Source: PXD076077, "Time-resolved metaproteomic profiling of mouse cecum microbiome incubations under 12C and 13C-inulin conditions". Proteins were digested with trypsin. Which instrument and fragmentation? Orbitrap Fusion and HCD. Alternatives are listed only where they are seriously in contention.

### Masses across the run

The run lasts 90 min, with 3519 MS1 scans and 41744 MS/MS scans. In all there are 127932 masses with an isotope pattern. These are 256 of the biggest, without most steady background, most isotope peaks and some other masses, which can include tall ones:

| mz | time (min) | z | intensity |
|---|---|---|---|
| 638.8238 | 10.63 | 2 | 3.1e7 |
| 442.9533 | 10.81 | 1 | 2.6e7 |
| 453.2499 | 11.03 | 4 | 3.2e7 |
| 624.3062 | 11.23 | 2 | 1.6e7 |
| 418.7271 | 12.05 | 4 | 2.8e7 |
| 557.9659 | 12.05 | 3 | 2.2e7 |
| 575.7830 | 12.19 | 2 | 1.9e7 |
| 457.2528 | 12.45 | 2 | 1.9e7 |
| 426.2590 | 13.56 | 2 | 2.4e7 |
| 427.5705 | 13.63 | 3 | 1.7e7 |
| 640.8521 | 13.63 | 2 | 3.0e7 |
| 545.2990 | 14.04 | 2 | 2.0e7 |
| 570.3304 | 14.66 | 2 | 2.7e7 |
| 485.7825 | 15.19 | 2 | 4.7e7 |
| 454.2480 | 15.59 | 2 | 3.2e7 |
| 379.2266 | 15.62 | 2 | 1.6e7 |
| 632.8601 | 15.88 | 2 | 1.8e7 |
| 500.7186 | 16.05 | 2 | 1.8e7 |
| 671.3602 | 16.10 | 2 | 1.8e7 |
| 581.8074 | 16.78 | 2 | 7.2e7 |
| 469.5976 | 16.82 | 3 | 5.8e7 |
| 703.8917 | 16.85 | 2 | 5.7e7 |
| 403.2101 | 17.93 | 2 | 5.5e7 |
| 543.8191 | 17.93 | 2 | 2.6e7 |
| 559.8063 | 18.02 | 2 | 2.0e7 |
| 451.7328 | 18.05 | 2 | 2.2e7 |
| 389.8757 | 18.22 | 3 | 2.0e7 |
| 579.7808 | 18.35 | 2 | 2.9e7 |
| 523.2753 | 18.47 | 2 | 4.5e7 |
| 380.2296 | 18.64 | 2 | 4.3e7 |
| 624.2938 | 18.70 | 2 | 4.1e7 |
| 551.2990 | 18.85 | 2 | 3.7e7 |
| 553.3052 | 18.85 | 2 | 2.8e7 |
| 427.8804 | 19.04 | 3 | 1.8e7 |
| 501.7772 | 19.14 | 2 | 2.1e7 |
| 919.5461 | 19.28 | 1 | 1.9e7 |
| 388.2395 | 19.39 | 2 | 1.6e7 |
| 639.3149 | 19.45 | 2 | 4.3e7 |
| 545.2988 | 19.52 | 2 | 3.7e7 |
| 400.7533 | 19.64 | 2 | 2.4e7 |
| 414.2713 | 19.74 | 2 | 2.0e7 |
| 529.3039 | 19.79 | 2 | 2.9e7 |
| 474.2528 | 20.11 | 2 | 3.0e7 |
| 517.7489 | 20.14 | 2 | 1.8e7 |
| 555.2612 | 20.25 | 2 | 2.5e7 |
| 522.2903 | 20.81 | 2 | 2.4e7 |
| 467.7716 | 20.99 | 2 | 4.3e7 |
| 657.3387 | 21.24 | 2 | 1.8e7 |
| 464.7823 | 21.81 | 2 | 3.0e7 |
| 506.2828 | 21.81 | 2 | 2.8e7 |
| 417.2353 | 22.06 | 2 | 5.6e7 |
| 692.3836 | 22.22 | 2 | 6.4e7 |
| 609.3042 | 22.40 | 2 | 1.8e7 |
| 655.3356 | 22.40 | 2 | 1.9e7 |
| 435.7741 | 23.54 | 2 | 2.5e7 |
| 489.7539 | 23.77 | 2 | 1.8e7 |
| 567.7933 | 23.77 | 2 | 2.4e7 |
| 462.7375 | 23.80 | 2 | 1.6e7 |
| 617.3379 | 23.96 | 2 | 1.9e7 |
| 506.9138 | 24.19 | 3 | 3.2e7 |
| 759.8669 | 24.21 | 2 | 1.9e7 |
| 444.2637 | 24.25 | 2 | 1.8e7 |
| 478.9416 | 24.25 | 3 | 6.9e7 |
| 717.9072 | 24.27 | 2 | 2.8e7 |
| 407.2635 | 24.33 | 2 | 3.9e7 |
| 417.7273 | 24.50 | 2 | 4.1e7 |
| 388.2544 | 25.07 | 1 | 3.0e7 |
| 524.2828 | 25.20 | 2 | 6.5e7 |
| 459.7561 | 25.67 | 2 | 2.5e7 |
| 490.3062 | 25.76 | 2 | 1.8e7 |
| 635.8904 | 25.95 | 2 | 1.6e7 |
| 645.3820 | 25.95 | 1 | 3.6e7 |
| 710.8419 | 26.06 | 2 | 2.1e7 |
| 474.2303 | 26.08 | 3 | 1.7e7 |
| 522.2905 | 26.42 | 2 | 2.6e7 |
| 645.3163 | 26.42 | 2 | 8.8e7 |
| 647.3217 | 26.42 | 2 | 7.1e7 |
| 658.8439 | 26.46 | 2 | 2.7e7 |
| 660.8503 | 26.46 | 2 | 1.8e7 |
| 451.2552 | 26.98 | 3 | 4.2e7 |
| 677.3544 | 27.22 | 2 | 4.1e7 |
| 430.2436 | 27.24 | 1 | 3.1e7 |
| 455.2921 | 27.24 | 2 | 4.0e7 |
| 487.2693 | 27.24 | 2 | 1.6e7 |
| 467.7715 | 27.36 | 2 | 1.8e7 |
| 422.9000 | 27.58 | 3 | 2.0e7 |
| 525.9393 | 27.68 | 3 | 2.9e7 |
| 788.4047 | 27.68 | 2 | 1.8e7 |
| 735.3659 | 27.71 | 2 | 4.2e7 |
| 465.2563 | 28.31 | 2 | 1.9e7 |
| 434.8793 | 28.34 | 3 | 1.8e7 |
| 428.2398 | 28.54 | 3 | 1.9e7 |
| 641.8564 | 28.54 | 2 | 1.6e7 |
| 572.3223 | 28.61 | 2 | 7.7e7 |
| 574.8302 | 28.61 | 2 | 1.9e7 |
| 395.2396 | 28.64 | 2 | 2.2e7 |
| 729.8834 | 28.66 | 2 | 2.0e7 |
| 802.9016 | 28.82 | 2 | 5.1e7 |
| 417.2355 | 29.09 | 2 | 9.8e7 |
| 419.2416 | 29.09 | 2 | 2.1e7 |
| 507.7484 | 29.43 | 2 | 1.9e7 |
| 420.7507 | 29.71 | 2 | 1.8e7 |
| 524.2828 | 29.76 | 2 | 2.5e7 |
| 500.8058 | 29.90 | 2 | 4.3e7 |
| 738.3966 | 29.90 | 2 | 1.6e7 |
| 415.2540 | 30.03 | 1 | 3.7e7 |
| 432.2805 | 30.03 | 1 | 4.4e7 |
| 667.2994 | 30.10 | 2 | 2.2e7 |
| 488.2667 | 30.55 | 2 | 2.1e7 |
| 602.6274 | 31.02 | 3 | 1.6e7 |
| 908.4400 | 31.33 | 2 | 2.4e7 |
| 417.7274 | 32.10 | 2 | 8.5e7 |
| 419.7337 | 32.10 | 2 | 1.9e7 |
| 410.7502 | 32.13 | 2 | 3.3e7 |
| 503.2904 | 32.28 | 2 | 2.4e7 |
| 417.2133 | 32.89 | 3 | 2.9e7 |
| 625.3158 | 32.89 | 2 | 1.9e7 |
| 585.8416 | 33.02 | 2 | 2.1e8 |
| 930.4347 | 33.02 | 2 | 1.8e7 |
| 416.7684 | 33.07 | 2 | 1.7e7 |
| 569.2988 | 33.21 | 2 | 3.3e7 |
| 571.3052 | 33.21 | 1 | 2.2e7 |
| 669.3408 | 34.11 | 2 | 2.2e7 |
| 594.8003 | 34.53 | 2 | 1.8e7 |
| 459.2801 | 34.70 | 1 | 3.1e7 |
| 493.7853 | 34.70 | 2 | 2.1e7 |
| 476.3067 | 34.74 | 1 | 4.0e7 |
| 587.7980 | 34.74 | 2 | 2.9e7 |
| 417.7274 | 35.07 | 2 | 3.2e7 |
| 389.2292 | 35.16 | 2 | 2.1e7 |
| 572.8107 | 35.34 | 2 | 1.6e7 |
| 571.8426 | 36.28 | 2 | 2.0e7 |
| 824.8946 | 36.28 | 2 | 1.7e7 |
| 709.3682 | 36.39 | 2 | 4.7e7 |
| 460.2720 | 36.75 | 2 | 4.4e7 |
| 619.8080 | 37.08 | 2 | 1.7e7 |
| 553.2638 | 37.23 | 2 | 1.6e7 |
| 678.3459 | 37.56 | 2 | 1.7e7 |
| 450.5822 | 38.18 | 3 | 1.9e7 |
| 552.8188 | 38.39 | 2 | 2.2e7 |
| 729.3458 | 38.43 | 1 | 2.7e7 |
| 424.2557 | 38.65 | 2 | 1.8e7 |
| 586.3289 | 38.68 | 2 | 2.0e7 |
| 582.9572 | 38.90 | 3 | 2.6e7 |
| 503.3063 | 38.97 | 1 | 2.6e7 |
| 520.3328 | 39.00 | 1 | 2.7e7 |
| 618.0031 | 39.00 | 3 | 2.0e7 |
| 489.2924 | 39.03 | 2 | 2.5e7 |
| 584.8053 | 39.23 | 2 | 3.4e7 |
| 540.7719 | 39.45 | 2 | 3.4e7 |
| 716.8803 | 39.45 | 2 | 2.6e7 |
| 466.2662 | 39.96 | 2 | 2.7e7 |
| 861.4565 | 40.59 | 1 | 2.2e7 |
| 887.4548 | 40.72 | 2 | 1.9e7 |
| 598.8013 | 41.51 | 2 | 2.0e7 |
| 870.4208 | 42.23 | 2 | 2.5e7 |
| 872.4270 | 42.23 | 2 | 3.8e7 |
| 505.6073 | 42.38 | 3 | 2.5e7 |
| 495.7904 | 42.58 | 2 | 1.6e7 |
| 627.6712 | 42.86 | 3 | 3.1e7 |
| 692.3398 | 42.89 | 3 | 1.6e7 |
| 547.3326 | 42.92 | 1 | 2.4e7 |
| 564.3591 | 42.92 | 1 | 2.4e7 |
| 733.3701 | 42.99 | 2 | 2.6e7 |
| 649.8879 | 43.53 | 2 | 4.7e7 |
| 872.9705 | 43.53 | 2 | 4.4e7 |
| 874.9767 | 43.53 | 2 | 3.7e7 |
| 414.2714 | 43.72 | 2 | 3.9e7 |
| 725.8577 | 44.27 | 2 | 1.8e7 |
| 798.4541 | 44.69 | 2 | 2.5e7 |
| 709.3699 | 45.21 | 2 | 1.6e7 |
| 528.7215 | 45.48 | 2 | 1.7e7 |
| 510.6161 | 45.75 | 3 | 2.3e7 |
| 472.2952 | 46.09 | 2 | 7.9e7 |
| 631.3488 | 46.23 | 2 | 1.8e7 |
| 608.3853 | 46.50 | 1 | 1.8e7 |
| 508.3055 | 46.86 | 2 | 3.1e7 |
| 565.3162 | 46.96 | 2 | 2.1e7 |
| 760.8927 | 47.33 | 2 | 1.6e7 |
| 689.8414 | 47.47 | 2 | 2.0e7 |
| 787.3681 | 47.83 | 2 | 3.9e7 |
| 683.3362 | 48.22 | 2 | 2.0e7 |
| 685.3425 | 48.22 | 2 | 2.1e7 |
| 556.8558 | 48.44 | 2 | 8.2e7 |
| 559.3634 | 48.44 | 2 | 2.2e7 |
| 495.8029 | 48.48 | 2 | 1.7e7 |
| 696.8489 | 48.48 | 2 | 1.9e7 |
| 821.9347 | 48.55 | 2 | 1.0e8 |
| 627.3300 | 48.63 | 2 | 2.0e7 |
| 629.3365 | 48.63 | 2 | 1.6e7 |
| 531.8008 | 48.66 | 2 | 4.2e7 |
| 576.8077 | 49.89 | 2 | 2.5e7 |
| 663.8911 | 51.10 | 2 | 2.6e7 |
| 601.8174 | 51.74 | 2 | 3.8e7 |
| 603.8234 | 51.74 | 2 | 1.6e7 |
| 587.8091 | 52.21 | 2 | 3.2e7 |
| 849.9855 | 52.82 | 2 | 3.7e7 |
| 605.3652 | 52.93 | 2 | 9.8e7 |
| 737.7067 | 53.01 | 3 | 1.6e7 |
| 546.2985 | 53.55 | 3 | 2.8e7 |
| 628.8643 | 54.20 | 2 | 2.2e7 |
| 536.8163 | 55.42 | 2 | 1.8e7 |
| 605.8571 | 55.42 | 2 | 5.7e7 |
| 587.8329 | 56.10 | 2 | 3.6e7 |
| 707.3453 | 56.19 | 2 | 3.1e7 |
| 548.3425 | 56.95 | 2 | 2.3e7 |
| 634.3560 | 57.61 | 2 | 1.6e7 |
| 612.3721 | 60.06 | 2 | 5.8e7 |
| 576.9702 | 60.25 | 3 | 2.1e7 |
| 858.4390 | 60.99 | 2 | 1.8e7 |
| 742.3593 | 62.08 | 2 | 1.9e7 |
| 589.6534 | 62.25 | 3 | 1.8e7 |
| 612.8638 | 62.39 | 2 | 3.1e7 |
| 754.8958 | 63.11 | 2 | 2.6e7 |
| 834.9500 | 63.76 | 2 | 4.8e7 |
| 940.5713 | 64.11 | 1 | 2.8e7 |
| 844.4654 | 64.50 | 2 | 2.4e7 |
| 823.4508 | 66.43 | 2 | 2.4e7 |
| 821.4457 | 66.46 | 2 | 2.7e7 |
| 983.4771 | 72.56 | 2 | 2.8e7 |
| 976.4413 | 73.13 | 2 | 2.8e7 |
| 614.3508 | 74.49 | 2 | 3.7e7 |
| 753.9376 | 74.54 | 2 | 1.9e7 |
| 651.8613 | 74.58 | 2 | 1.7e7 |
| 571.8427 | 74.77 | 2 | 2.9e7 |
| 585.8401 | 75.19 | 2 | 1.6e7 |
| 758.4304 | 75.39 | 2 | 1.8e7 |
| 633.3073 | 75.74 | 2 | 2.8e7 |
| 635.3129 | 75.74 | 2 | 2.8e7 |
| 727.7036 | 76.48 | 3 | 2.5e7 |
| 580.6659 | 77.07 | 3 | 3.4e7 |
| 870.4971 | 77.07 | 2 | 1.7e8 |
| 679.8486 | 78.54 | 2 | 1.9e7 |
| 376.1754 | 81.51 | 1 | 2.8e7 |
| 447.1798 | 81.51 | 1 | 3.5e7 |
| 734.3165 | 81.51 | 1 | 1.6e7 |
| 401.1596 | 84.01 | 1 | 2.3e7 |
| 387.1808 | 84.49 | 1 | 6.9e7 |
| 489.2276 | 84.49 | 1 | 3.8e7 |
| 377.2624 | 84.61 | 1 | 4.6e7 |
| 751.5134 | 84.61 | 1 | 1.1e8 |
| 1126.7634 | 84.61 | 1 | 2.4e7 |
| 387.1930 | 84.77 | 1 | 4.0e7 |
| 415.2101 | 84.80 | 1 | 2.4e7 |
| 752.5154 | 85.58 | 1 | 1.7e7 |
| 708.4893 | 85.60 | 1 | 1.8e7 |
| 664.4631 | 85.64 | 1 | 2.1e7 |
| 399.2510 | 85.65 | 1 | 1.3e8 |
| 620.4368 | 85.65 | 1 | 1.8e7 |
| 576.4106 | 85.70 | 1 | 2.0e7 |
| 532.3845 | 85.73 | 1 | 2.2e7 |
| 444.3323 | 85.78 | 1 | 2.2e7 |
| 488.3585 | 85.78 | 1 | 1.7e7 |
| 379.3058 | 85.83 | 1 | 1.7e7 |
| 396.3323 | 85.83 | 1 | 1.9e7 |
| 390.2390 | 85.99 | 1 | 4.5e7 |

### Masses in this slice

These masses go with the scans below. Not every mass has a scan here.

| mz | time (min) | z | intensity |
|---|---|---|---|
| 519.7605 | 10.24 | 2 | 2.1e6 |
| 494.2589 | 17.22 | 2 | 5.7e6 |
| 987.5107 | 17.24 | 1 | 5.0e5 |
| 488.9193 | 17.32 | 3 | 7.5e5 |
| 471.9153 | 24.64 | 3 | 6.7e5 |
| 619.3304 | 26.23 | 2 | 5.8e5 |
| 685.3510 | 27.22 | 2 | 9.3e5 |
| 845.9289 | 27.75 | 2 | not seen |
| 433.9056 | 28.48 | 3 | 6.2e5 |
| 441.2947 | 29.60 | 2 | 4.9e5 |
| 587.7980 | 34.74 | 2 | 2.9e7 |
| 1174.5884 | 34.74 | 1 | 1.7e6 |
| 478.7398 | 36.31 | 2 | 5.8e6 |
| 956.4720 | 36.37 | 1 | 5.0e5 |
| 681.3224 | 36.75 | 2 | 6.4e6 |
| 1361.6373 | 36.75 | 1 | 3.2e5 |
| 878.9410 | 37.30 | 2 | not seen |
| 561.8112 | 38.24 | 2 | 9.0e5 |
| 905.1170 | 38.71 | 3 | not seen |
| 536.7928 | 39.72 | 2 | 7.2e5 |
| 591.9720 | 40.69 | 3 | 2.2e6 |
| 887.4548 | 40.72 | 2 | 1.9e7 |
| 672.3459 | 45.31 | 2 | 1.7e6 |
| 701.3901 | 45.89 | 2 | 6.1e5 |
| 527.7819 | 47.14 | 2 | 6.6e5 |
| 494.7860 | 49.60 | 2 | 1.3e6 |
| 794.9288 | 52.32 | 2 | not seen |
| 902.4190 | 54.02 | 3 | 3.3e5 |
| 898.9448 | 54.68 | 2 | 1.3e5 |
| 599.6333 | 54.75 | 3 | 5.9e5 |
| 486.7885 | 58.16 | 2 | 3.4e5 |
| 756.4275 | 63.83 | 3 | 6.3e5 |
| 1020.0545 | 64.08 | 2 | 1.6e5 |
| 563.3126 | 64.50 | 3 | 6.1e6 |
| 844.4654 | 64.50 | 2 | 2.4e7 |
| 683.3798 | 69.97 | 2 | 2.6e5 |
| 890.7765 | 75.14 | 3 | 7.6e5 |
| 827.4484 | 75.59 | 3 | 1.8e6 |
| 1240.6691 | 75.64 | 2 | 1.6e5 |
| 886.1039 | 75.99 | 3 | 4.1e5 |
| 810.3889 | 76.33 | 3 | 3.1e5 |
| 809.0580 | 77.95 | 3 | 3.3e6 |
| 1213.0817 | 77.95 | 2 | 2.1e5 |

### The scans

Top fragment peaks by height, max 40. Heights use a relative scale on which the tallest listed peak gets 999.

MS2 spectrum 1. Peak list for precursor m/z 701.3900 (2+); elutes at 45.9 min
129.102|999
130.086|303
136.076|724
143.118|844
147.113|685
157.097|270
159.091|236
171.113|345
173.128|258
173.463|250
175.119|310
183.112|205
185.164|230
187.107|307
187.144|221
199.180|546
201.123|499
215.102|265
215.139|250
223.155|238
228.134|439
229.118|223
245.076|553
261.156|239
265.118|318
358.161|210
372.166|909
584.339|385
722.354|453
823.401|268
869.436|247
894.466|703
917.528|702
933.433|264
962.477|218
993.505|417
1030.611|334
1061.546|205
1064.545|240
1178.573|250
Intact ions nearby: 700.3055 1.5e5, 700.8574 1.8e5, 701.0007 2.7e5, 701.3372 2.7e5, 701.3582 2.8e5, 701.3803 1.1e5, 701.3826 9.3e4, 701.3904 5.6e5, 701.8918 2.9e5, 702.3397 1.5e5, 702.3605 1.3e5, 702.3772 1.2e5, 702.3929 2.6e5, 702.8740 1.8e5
Fragment annotation: none made
First choice: no confident match

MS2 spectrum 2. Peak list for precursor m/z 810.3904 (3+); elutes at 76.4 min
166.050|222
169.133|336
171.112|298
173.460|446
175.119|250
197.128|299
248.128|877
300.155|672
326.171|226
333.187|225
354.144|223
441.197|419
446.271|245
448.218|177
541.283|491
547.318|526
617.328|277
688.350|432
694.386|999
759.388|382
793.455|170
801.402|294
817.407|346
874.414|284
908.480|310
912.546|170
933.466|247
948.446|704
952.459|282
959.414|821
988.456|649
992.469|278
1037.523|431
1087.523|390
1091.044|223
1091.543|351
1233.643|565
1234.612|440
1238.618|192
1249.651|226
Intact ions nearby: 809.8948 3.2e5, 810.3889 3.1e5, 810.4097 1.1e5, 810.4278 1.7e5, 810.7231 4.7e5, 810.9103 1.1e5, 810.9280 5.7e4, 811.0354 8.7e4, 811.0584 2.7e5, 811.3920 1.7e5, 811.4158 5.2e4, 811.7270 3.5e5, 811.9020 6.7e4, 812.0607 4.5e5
Fragment annotation: y1 at 175.119; y5 at 541.283; y6 at 688.350; y7 at 759.388; y8 at 874.414; y9 at 988.456; y10 at 1087.523; b2 at 171.112; b3 at 300.155
First choice: LGEYW[Trp->Kynurenin]ASLGDVFVNDAFGTAHR (very weak, 35%)

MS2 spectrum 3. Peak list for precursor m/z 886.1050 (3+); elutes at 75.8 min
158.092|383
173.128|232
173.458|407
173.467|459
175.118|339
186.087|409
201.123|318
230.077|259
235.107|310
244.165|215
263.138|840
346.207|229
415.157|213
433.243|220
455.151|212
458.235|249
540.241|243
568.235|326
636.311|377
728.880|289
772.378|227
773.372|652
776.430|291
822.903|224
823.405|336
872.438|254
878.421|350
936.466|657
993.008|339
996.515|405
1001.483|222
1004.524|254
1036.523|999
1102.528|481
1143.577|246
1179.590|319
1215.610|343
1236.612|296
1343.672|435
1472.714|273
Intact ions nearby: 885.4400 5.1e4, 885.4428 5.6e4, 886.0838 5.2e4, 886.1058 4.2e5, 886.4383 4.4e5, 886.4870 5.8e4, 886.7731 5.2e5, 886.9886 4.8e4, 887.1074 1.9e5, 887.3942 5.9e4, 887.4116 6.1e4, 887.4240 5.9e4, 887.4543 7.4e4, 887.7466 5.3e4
Fragment annotation: y1 at 175.118; y5 at 636.311; y6 at 773.372; y7 at 872.438; y8 at 1001.483; y9 at 1102.528; y10 at 1215.610; y12 at 1343.672; y13 at 1472.714; y14++ at 772.378; y15++ at 822.903; y17++ at 936.466; y18++ at 993.008; y19++ at 1036.523; b2 at 186.087; b4 at 415.157; y16-NH3++ at 878.421; y19-CH4SO++ at 1004.524; b5-NH3 at 455.151; b6-NH3 at 568.235; a2 at 158.092; internal IS-CO at 173.128; internal IS at 201.123; internal ND at 230.077; y15++ isotope at 823.405
First choice: NANDGISLVQTAEGALTEVHSM[Oxidation]LNR (very strong, 99%)

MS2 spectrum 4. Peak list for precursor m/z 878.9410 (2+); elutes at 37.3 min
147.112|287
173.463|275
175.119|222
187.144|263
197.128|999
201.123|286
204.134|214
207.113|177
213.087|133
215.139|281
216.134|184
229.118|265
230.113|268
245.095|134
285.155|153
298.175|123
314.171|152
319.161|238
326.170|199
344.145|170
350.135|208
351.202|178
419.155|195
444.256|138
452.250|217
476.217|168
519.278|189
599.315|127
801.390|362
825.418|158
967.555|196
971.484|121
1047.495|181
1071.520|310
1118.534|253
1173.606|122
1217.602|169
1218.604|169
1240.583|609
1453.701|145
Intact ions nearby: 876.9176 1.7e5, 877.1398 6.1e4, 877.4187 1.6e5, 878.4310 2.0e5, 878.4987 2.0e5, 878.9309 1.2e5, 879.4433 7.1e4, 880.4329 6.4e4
Fragment annotation: y1 at 147.112; y7 at 801.390; y11 at 1071.520; b2 at 229.118; a2 at 201.123
First choice: EVVEDIGGGVPGDHTFK via the M+1 peak (weak, 50%)

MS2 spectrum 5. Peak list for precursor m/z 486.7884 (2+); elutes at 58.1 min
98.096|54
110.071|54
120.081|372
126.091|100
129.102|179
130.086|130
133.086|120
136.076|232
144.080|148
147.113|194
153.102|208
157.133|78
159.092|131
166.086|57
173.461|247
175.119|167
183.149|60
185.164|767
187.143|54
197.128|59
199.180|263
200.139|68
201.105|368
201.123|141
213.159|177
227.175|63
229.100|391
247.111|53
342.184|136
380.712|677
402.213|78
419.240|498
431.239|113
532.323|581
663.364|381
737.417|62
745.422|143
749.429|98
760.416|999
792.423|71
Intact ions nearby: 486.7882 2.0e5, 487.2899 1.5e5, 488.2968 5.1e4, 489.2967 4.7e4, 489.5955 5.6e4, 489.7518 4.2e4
Fragment annotation: y1 at 175.119; y3 at 419.240; y4 at 532.323; y5 at 663.364; y6 at 760.416; y6++ at 380.712; b2 at 213.159; y3-NH3 at 402.213; a2 at 185.164; internal PM-CO at 201.105; internal PM at 229.100; internal IPM at 342.184; immonium F at 120.081
First choice: VIPMLPFR (very strong, 98%)

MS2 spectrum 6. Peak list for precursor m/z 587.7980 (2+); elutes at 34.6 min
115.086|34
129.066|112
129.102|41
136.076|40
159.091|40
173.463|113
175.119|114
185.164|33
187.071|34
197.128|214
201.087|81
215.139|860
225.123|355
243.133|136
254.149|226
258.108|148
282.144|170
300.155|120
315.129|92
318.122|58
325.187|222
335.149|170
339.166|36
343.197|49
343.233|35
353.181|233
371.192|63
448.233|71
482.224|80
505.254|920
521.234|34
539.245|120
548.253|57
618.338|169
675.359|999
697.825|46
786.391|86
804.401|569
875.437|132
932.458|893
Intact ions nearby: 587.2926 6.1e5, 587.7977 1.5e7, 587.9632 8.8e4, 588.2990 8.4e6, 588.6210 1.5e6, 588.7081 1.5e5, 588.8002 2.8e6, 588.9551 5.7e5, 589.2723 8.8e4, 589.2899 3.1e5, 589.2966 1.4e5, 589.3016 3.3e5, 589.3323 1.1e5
Fragment annotation: y1 at 175.119; y2 at 335.149; y3 at 448.233; y4 at 505.254; y5 at 618.338; y6 at 675.359; y7 at 804.401; y8 at 875.437; y9 at 932.458; b2 at 243.133; b3 at 300.155; b4 at 371.192; y2-NH3 at 318.122; y7-H2O at 786.391; b2-H2O at 225.123; b3-H2O at 282.144; b4-H2O at 353.181; b5-H2O at 482.224; b6-H2O at 539.245; a2 at 215.139; a4 at 343.197; internal GA at 129.066; internal EG at 187.071; internal AE at 201.087; internal GAE at 258.108; internal GAEG at 315.129
First choice: ELGAEGIGLC[Carbamidomethyl]R (very strong, 99%)

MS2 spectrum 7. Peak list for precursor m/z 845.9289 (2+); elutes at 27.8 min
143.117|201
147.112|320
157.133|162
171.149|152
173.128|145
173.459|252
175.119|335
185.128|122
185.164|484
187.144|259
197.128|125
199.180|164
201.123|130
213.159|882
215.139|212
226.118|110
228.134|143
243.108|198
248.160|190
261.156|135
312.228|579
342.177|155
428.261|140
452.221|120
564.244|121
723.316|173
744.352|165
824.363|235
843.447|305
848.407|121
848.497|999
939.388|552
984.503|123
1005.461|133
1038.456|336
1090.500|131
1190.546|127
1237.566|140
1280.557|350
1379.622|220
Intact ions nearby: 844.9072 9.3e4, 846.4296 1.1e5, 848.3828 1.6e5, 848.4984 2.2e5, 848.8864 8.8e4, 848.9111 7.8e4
Fragment annotation: none made
First choice: no peptide assigned

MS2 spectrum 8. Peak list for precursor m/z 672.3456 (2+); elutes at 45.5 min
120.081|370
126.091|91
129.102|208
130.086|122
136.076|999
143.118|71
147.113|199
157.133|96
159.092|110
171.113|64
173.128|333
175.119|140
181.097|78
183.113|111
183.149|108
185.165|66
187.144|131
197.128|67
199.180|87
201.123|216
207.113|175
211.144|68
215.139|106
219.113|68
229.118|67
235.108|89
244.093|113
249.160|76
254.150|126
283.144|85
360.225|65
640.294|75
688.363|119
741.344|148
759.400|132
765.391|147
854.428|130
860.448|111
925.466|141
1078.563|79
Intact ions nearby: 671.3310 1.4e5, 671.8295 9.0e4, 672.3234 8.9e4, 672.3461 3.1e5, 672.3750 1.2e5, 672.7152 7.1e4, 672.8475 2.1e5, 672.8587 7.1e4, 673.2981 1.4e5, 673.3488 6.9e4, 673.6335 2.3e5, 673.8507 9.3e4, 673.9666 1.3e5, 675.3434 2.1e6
Fragment annotation: y1 at 147.113; b2 at 201.123; y1-H2O at 129.102; y1-NH3 at 130.086; b2-H2O at 183.113; a2 at 173.128; immonium Y at 136.076
First choice: ISGYNIYTDGLK (weak, 60%)

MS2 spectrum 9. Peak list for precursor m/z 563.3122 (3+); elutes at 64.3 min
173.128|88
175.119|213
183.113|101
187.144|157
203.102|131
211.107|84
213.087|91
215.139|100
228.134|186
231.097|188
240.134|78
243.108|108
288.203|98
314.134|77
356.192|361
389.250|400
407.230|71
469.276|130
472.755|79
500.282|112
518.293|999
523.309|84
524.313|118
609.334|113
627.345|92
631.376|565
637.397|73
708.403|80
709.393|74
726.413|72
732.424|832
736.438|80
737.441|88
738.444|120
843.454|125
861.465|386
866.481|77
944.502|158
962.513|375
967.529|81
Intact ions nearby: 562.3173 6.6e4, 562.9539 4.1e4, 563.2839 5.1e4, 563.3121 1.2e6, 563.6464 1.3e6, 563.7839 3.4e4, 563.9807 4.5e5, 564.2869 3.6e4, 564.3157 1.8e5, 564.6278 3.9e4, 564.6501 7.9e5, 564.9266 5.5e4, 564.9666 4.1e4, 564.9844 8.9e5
Fragment annotation: y1 at 175.119; y2 at 288.203; y3 at 389.250; y4 at 518.293; y5 at 631.376; y6 at 732.424; y7 at 861.465; y8 at 962.513; b2 at 228.134; b3 at 356.192; b4 at 469.276; b6 at 627.345; b7 at 726.413; y4-H2O at 500.282; y7-H2O at 843.454; y8-H2O at 944.502; y8-H2O++ at 472.755; b2-NH3 at 211.107; b6-H2O at 609.334; b7-H2O at 708.403; b7-NH3 at 709.393; internal TL-CO at 187.144; internal TE-CO at 203.102; internal TE-H2O at 213.087; internal TL at 215.139; internal TE at 231.097; internal NQ at 243.108
First choice: LNQIGTVTETLETIR (very strong, 99%)

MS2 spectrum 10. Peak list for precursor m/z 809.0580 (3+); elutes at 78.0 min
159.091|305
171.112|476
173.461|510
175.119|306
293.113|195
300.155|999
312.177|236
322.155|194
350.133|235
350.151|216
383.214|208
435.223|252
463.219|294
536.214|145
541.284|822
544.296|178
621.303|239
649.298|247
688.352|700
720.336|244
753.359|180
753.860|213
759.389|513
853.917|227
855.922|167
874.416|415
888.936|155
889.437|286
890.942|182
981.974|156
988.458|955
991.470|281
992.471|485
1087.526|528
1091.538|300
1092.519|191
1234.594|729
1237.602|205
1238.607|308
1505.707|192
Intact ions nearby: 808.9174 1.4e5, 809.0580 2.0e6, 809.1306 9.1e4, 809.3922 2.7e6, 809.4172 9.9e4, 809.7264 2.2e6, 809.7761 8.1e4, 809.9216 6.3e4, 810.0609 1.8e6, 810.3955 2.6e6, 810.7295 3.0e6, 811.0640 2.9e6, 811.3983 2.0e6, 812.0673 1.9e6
Fragment annotation: y1 at 175.119; y2 at 312.177; y3 at 383.214; y5 at 541.284; y6 at 688.352; y7 at 759.389; y8 at 874.416; y9 at 988.458; y10 at 1087.526; y11 at 1234.594; y14 at 1505.707; y14++ at 753.359; y17++ at 888.936; y18++ at 981.974; b2 at 171.112; b3 at 300.155; b4 at 463.219; b5 at 649.298; b6 at 720.336; a4 at 435.223; a5 at 621.303; internal EY at 293.113; internal YW-CO at 322.155; internal GEY at 350.133; internal YW at 350.151; internal GEYW at 536.214; immonium W at 159.091; y14++ isotope at 753.860; y17++ isotope at 889.437
First choice: LGEYWASLGDVFVNDAFGTAHR (very strong, 99%)

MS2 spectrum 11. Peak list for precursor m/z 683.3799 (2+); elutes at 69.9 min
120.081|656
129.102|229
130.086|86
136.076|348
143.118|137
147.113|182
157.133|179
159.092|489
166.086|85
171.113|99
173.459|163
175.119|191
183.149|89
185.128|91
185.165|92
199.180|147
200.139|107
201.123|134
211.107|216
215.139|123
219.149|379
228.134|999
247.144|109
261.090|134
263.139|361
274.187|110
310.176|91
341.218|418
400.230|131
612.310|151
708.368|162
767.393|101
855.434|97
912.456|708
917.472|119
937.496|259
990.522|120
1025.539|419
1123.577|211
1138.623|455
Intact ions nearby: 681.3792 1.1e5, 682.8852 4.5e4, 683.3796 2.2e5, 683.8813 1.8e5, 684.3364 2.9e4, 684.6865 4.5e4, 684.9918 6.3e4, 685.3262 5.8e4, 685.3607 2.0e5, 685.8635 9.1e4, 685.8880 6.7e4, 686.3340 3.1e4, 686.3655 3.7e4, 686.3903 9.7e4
Fragment annotation: y1 at 175.119; y2 at 274.187; y6 at 708.368; y7 at 855.434; y8 at 912.456; y9 at 1025.539; y10 at 1138.623; b2 at 228.134; b3 at 341.218; b2-NH3 at 211.107; a2 at 200.139; internal IG-CO at 143.118; internal IG at 171.113; immonium F at 120.081
First choice: VQLIGFGTFEVR (very strong, 99%)

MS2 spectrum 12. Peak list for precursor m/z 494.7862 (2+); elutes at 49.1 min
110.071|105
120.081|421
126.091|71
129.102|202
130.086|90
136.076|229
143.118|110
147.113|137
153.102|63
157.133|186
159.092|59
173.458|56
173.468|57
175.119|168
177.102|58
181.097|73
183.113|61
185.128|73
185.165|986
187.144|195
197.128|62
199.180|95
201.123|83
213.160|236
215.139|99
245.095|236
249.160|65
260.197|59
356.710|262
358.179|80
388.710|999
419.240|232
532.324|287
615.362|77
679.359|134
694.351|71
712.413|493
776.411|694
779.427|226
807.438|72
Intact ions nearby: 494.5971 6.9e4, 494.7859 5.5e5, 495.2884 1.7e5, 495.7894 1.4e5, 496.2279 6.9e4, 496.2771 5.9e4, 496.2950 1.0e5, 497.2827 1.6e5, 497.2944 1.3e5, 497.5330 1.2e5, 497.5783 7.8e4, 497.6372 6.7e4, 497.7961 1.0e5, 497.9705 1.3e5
Relative to scan 5, the neutral mass is about 16.00 Da heavier. The peaks in common include that scan's b2, y1, y3 and y4. Shifted by that mass, divided by the ion's charge: that scan's y5 to 679.359, y6 to 776.411, y6++ to 388.710.
Fragment annotation: y1 at 175.119; y3 at 419.240; y4 at 532.324; y5 at 679.359; y6 at 776.411; y6++ at 388.710; b2 at 213.160; y5-CH4SO at 615.362; y6-CH4SO at 712.413; y6-CH4SO++ at 356.710; a2 at 185.165; internal PM[Oxidation] at 245.095; internal IPM[Oxidation] at 358.179; immonium F at 120.081
First choice: VIPM[Oxidation]LPFR (very strong, 99%)

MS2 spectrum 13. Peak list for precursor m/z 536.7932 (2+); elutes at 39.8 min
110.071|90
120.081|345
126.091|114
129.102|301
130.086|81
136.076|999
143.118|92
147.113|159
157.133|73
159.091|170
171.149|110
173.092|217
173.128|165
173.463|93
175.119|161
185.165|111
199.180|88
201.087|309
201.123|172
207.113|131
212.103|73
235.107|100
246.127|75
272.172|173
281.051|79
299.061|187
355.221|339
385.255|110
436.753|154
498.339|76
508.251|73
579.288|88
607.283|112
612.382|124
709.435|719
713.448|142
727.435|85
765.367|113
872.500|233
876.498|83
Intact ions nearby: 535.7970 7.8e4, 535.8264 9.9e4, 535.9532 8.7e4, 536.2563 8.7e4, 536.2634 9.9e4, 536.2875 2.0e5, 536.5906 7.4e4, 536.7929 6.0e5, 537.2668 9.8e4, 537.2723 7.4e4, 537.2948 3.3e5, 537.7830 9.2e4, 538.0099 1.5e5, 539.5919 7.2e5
Fragment annotation: y1 at 175.119; y2 at 272.172; y3 at 385.255; y4 at 498.339; y5 at 612.382; y6 at 709.435; y6++ at 355.221; y7 at 872.500; y7++ at 436.753; b2 at 201.087; a2 at 173.092; internal PN at 212.103; immonium Y at 136.076
First choice: AEYPNLLPR (very strong, 99%)

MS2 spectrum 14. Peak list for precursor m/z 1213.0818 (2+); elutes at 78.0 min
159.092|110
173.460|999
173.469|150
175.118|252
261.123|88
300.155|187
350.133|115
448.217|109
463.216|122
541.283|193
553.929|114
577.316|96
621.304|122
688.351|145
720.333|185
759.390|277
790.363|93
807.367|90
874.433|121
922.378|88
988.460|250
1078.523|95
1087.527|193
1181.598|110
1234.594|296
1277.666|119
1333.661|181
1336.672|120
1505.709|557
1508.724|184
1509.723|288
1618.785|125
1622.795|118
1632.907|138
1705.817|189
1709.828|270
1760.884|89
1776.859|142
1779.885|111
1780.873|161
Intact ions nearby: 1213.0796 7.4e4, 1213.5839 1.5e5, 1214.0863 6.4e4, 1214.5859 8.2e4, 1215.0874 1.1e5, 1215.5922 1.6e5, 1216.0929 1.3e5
The same neutral mass as scan 10, at another charge and at about the same time. Recurring here: scan 10's y1, y5, y6, y7, y9, y10, y11 and y14.
Fragment annotation: y1 at 175.118; y5 at 541.283; y6 at 688.351; y7 at 759.390; y9 at 988.460; y10 at 1087.527; y11 at 1234.594; y12 at 1333.661; y14 at 1505.709; y15 at 1618.785; y16 at 1705.817; y17 at 1776.859; b3 at 300.155; b4 at 463.216; b6 at 720.333; b7 at 807.367; internal GEY at 350.133; immonium W at 159.092
First choice: LGEYWASLGDVFVNDAFGTAHR (very strong, 99%)

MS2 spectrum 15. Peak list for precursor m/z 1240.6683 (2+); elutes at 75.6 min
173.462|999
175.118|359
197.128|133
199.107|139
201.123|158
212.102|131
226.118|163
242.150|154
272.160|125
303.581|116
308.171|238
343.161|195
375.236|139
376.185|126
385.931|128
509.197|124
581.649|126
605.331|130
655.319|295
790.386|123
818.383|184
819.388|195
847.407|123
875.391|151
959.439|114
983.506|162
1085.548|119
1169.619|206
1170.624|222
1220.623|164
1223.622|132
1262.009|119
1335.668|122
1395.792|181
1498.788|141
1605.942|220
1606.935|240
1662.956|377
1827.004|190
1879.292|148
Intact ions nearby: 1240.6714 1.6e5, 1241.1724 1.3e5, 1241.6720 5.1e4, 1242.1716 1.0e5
Fragment annotation: y1 at 175.118; y3 at 375.236; y11 at 1169.619; y13 at 1395.792; y15 at 1605.942; y16 at 1662.956; b3 at 308.171; b6 at 655.319; b7 at 818.383; b10 at 1085.548; a7 at 790.386; internal IND at 343.161; y11 isotope at 1170.624; y15 isotope at 1606.935
First choice: LGHFEAYGPILLGLNAPINDLSR (strong, 90%)

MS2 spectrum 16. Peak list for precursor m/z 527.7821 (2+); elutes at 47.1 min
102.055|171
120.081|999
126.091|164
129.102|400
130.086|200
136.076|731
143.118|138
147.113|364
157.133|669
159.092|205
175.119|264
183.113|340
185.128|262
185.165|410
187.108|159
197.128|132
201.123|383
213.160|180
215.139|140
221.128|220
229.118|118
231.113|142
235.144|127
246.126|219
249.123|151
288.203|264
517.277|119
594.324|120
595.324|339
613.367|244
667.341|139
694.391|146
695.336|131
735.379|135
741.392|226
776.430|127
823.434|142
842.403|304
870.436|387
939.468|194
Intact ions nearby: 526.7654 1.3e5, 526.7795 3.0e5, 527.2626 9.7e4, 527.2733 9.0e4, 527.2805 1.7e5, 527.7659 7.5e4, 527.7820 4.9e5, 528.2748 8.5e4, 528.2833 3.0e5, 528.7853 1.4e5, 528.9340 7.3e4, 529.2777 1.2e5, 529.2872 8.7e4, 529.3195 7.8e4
Fragment annotation: y1 at 147.113; y5 at 594.324; y6 at 741.392; y7 at 870.436; b2 at 185.128; y1-H2O at 129.102; y1-NH3 at 130.086; a2 at 157.133; immonium E at 102.055; immonium F at 120.081
First choice: ALEFFNSVK (very strong, 99%)

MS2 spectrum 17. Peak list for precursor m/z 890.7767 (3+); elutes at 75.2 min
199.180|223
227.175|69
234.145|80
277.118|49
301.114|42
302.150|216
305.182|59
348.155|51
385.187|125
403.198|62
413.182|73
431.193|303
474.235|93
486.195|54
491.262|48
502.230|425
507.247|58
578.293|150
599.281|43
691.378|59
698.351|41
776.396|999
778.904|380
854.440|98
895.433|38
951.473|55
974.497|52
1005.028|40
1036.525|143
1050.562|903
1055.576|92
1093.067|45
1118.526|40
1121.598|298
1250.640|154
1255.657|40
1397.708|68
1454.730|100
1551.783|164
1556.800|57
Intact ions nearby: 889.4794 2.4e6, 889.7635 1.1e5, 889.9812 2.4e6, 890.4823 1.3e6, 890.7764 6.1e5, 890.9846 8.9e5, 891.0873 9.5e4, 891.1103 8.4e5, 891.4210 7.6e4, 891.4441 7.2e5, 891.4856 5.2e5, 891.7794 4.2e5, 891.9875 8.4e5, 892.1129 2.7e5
Fragment annotation: none made
First choice: none found

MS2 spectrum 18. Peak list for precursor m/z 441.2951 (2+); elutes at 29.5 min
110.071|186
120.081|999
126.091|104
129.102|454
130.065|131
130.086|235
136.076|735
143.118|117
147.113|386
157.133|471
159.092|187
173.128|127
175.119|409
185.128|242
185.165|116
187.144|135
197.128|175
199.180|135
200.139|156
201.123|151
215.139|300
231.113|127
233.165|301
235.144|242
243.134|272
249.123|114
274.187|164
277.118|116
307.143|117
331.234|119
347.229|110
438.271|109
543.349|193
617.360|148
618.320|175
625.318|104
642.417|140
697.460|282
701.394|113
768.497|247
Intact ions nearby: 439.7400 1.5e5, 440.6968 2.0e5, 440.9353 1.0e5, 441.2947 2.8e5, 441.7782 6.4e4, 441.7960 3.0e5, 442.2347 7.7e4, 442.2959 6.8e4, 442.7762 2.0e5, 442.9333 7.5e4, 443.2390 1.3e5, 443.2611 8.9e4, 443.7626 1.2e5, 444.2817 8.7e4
Fragment annotation: y1 at 147.113; y3 at 331.234; y7 at 697.460; y8 at 768.497; b2 at 185.128; y1-H2O at 129.102; y1-NH3 at 130.086; y2-H2O at 200.139; y2-NH3 at 201.123; a2 at 157.133
First choice: IAGPLVIAK (very strong, 98%)

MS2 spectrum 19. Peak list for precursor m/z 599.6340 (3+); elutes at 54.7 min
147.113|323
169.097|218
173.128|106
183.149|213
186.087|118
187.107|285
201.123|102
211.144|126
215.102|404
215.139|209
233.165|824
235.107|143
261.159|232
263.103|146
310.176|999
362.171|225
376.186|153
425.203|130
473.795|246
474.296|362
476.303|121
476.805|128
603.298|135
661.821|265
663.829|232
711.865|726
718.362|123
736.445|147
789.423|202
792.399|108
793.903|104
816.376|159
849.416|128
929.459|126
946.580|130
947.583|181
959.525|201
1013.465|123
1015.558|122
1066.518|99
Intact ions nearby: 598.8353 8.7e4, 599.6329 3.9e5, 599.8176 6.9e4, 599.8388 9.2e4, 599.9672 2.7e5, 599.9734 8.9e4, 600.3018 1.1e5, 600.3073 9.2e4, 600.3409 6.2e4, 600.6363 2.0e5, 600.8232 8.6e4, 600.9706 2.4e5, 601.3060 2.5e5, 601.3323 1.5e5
Fragment annotation: y1 at 147.113; y2 at 310.176; y3 at 425.203; y6 at 816.376; y7 at 929.459; y8 at 1066.518; y11++ at 661.821; y12++ at 718.362; y14++ at 849.416; b2 at 215.102; b3 at 362.171; a2 at 187.107; internal DFI at 376.186
First choice: VDFIAANHIDYIDYK (very strong, 99%)

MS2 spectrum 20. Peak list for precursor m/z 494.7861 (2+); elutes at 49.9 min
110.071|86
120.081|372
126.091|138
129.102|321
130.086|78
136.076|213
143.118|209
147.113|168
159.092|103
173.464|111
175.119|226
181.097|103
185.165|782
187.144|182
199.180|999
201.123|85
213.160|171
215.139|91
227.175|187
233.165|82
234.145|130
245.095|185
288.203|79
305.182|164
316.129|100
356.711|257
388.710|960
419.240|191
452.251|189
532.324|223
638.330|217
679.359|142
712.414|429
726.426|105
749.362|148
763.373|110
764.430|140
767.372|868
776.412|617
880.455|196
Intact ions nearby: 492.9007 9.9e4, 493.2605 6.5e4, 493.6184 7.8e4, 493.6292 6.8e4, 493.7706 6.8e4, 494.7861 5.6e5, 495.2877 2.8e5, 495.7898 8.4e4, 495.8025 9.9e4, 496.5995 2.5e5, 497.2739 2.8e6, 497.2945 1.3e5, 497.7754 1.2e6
Same precursor as scan 12. Recurring here: scan 12's b2, y1, y3, y4, y5, y6 and y6++.
Fragment annotation: y1 at 175.119; y3 at 419.240; y4 at 532.324; y5 at 679.359; y6 at 776.412; y6++ at 388.710; b2 at 213.160; y6-CH4SO at 712.414; y6-CH4SO++ at 356.711; a2 at 185.165; immonium F at 120.081
First choice: VIPM[Oxidation]LPFR (very strong, 99%)

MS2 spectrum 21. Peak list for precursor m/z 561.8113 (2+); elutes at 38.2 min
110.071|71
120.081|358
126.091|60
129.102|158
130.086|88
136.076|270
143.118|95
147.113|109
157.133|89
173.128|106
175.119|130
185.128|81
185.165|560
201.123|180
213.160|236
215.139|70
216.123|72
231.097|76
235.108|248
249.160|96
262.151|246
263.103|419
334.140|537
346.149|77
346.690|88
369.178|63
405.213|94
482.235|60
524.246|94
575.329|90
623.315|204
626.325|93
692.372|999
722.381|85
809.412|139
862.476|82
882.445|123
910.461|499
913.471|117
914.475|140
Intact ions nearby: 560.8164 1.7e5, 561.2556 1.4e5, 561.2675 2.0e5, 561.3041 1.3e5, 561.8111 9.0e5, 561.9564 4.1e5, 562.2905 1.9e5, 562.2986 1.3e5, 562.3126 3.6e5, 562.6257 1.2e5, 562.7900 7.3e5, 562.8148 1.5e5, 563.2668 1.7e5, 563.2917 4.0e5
Fragment annotation: y1 at 175.119; y2 at 262.151; y4 at 524.246; y5 at 623.315; y6 at 722.381; y7 at 809.412; y7++ at 405.213; y8 at 910.461; b2 at 213.160; a2 at 185.165; immonium F at 120.081
First choice: VITSVVFDSR (very strong, 98%)

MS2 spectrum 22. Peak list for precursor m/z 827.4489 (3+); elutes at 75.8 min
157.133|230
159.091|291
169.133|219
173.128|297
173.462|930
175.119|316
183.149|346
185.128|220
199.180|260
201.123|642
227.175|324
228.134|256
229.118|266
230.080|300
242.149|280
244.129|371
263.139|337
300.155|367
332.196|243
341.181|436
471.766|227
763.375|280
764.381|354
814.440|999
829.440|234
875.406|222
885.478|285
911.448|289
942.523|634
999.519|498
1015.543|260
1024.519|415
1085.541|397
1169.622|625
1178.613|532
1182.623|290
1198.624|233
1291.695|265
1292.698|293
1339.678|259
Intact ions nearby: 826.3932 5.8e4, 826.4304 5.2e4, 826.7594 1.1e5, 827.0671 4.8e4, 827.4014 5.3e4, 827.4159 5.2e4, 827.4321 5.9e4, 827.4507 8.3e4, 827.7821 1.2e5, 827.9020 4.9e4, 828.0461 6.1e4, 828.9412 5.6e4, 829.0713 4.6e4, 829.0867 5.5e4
Same neutral mass as scan 15, at another charge and at about the same time. The peaks in common include that scan's b10, y1 and y11.
Fragment annotation: y1 at 175.119; y7 at 814.440; y8 at 885.478; y9 at 999.519; y11 at 1169.622; b8 at 875.406; b10 at 1085.541; b11 at 1198.624
First choice: LGHFEAYGPILLGLNAPINDLSR (strong, 90%)

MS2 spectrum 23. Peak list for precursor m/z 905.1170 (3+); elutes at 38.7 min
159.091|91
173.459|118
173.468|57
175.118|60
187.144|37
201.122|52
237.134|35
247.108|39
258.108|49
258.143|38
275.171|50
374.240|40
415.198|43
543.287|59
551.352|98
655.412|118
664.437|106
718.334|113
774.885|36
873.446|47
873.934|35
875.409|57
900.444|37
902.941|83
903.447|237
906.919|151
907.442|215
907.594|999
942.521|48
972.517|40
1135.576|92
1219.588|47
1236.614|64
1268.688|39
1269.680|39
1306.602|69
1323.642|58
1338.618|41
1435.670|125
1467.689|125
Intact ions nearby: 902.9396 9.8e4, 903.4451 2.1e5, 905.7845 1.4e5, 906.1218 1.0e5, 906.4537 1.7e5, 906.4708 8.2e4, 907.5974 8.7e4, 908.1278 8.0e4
Fragment annotation: y8 at 942.521; y11 at 1268.688; b3 at 415.198; b10 at 1306.602; a2 at 201.122; immonium W at 159.091
First choice: LDWLNKYDEEHPTQPIQEEAKK via the M+2 peak (weak, 60%)

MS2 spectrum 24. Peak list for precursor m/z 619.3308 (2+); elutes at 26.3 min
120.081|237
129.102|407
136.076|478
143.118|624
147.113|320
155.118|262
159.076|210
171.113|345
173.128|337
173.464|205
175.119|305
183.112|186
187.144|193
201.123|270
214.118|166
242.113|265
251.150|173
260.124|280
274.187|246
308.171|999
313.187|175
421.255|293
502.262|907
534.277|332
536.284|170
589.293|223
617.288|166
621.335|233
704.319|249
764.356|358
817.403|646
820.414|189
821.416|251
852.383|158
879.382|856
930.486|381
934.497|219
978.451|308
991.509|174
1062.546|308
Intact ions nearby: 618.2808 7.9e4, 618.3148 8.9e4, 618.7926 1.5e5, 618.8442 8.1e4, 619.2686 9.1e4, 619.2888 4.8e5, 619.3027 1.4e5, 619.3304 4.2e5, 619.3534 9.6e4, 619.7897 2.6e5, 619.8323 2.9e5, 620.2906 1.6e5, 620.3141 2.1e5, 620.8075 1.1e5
Fragment annotation: y1 at 175.119; y2 at 274.187; y5 at 589.293; y6 at 704.319; y7 at 817.403; y8 at 930.486; y9++ at 534.277; b2 at 171.113; b3 at 308.171; b4 at 421.255; a2 at 143.118
First choice: LGHILDADEVR (very strong, 99%)

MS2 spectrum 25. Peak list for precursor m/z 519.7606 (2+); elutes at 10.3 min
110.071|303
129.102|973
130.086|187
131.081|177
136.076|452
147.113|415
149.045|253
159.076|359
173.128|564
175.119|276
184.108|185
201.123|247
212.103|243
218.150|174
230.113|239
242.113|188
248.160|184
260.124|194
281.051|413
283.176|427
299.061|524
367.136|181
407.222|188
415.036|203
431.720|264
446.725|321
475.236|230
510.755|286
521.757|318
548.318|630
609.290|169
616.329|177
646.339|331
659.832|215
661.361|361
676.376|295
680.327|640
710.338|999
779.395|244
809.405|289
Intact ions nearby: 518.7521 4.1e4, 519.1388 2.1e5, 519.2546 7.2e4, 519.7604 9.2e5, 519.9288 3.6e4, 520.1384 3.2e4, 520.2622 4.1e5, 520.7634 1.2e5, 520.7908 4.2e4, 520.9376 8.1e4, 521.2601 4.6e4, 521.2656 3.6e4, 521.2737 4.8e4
Fragment annotation: none made
First choice: not identified

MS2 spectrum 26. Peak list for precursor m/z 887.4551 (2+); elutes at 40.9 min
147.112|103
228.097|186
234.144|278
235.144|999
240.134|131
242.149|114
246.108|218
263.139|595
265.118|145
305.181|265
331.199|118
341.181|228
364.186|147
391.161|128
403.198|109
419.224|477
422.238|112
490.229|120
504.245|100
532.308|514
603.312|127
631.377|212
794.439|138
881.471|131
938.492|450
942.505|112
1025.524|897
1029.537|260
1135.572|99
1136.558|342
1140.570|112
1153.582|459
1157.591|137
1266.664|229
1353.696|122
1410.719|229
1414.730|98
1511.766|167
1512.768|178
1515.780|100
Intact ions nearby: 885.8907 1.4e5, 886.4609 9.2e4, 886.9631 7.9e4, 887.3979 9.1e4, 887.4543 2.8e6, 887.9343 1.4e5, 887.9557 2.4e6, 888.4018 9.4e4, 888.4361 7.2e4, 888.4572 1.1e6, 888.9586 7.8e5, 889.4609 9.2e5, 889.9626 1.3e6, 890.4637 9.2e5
Fragment annotation: y1 at 147.112; y2 at 234.144; y3 at 305.181; y4 at 419.224; y5 at 532.308; y6 at 631.377; y7 at 794.439; y8 at 881.471; y9 at 938.492; y10 at 1025.524; y11 at 1153.582; y12 at 1266.664; y13 at 1353.696; y14 at 1410.719; y15 at 1511.766; b2 at 263.139; b3 at 364.186; y11-H2O at 1135.572; y11-NH3 at 1136.558; b4-H2O at 403.198; b5-H2O at 490.229; b6-H2O at 603.312; a2 at 235.144; internal TGS-H2O at 228.097; internal LQ at 242.149; internal TGS at 246.108; internal YT at 265.118; y15 isotope at 1512.768
First choice: VYTGSLQSGSYVLNASK (very strong, 99%)

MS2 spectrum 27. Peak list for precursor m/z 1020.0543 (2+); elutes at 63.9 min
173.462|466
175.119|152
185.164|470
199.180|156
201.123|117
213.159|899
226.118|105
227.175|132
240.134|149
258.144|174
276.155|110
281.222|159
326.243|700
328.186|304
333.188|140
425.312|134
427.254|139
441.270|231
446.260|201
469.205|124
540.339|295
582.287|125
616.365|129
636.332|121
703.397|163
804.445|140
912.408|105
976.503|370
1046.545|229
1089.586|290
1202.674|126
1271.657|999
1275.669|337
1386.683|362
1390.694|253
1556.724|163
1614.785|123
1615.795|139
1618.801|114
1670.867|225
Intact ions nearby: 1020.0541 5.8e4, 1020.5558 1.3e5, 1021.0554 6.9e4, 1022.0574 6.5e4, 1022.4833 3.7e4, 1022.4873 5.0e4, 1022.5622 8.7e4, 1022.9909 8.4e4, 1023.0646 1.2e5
Fragment annotation: y2 at 276.155; y4 at 446.260; y6 at 616.365; y7 at 703.397; y8 at 804.445; y11 at 1046.545; y13 at 1271.657; y13++ at 636.332; y14 at 1386.683; y16 at 1614.785; b2 at 213.159; b3 at 326.243; b4 at 425.312; b5 at 540.339; y2-H2O at 258.144; a2 at 185.164; internal LI-CO at 199.180; internal PQ at 226.118; internal LI at 227.175; internal IVD at 328.186; internal LIVD at 441.270; y16 isotope at 1615.795
First choice: VLIVDIDPQGNATSGLGIEK (very strong, 99%)

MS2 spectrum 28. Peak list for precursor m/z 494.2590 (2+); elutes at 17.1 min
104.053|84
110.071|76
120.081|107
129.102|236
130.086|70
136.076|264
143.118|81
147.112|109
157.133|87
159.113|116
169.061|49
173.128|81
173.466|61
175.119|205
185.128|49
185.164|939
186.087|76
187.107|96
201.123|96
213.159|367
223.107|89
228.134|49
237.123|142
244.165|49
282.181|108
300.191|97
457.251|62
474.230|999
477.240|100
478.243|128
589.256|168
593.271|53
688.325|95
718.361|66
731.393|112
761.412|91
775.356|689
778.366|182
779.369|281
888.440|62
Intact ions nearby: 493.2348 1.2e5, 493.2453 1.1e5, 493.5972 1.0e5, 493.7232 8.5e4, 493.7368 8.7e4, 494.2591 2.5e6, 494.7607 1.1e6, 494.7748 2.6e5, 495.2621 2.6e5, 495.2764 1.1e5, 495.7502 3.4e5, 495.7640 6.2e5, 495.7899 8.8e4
Fragment annotation: y1 at 175.119; y4 at 474.230; y5 at 589.256; y6 at 688.325; y7 at 775.356; y8 at 888.440; b2 at 213.159; b3 at 300.191; b3-H2O at 282.181; a2 at 185.164; internal SV-CO at 159.113; internal LS-CO at 173.128; internal SV at 187.107; internal LS at 201.123
First choice: VLSVDPSDR (very strong, 99%)

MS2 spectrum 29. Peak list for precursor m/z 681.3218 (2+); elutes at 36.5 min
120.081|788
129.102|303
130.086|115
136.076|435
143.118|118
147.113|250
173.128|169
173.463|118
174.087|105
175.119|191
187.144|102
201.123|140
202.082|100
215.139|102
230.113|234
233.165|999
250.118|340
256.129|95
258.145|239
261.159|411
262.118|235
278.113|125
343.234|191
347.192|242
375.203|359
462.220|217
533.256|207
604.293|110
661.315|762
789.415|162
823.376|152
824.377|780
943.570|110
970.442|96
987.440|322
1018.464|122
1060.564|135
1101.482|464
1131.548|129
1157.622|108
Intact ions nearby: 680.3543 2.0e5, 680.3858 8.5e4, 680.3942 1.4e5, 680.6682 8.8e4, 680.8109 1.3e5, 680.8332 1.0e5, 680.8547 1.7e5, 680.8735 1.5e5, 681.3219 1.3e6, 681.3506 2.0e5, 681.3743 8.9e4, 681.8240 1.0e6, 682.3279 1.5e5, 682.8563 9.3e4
Fragment annotation: y1 at 147.113; y3 at 347.192; y4 at 462.220; y5 at 533.256; y6 at 604.293; y7 at 661.315; y8 at 824.377; y9 at 987.440; y10 at 1101.482; b2 at 261.159; b3 at 375.203; y1-H2O at 129.102; y1-NH3 at 130.086; y2-H2O at 258.145; a2 at 233.165; internal NY-CO at 250.118; internal FN at 262.118; internal NY at 278.113; immonium F at 120.081; immonium Y at 136.076
First choice: LFNYYGAADAEK (very strong, 99%)

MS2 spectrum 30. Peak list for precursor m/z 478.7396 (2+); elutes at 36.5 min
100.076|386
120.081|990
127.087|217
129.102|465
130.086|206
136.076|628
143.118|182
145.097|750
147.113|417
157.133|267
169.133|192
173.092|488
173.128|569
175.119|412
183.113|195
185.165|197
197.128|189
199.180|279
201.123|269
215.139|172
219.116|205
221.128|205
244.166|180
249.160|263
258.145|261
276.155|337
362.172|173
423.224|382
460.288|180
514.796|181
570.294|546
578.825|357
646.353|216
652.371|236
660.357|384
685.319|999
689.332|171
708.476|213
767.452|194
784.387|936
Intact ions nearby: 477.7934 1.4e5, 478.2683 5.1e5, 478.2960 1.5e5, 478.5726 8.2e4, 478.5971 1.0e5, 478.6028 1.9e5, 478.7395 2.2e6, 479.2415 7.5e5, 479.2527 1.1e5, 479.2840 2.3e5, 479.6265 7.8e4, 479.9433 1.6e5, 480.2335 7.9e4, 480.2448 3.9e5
Fragment annotation: y1 at 147.113; y2 at 276.155; y3 at 423.224; y4 at 570.294; y5 at 685.319; y6 at 784.387; b2 at 173.092; y1-H2O at 129.102; y1-NH3 at 130.086; y2-H2O at 258.145; a2 at 145.097; a3 at 244.166; internal TV-CO at 173.128; internal TV-H2O at 183.113; internal TV at 201.123; internal VDF at 362.172; immonium F at 120.081
First choice: ATVDFFEK (very strong, 98%)

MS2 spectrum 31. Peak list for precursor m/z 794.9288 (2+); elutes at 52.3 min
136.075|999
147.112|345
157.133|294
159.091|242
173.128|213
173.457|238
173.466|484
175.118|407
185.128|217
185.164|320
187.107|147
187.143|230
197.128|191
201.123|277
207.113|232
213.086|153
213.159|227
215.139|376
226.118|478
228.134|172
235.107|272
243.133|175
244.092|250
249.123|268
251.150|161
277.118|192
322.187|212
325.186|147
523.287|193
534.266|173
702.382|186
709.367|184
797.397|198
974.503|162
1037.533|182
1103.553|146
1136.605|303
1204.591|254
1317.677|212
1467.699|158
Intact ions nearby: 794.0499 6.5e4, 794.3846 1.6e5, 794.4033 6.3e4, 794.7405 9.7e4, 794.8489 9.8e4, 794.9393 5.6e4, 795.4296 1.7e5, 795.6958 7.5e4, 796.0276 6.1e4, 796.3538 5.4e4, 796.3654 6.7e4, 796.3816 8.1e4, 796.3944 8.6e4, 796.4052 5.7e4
Fragment annotation: y1 at 147.112; y5 at 523.287; y6 at 709.367; y9 at 1037.533; y10 at 1136.605; b3 at 226.118; internal PQV at 325.186; immonium Y at 136.075; immonium W at 159.091
First choice: AGPQVVQTVWGVGYK (strong, 85%)

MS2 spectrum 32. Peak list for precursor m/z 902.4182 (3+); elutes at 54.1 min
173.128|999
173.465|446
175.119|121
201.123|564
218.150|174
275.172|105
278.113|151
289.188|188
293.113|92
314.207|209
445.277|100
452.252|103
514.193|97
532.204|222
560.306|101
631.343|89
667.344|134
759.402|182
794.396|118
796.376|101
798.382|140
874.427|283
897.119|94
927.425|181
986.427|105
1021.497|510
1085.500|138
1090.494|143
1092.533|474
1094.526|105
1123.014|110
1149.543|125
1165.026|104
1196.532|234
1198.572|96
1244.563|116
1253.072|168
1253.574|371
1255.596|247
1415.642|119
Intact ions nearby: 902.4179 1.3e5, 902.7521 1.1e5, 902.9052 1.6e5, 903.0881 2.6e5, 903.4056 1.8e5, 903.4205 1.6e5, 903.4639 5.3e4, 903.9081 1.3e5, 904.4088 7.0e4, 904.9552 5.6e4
Fragment annotation: none made
First choice: no reliable match

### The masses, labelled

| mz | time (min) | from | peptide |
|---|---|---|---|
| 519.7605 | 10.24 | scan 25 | no label |
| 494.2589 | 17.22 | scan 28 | VLSVDPSDR |
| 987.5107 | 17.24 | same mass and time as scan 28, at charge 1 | VLSVDPSDR |
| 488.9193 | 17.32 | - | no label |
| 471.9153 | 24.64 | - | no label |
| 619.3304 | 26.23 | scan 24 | LGHILDADEVR |
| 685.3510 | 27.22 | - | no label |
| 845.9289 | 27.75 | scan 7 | no label |
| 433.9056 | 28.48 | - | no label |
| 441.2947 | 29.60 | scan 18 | IAGPLVIAK |
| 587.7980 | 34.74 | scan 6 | ELGAEGIGLC[Carbamidomethyl]R |
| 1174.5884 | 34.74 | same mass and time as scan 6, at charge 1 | ELGAEGIGLC[Carbamidomethyl]R |
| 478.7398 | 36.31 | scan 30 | ATVDFFEK |
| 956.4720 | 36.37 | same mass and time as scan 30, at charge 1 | ATVDFFEK |
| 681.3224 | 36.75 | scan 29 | LFNYYGAADAEK |
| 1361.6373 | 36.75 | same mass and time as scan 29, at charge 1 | LFNYYGAADAEK |
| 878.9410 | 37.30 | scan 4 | EVVEDIGGGVPGDHTFK via the M+1 peak (uncertain) |
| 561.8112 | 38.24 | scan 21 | VITSVVFDSR |
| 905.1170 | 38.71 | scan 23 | LDWLNKYDEEHPTQPIQEEAKK via the M+2 peak (uncertain) |
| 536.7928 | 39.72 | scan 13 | AEYPNLLPR |
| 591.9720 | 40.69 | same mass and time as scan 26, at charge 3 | VYTGSLQSGSYVLNASK |
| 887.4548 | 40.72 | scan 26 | VYTGSLQSGSYVLNASK |
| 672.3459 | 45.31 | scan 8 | ISGYNIYTDGLK (uncertain) |
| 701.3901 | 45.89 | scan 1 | no label |
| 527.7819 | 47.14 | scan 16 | ALEFFNSVK |
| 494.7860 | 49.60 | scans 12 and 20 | VIPM[Oxidation]LPFR |
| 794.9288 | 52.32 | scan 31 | AGPQVVQTVWGVGYK |
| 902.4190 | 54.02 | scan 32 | no label |
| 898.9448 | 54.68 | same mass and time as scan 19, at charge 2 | VDFIAANHIDYIDYK |
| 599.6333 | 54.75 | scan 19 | VDFIAANHIDYIDYK |
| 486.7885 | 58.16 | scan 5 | VIPMLPFR |
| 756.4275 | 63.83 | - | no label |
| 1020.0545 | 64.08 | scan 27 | VLIVDIDPQGNATSGLGIEK |
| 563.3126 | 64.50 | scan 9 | LNQIGTVTETLETIR |
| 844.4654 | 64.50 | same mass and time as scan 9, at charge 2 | LNQIGTVTETLETIR |
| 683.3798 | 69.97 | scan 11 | VQLIGFGTFEVR |
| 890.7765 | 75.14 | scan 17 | no label |
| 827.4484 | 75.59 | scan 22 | LGHFEAYGPILLGLNAPINDLSR |
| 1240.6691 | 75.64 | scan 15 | LGHFEAYGPILLGLNAPINDLSR |
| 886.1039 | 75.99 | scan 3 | NANDGISLVQTAEGALTEVHSM[Oxidation]LNR |
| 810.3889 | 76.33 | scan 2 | LGEYW[Trp->Kynurenin]ASLGDVFVNDAFGTAHR (only a guess) |
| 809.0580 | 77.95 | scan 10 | LGEYWASLGDVFVNDAFGTAHR |
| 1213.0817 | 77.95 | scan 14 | LGEYWASLGDVFVNDAFGTAHR |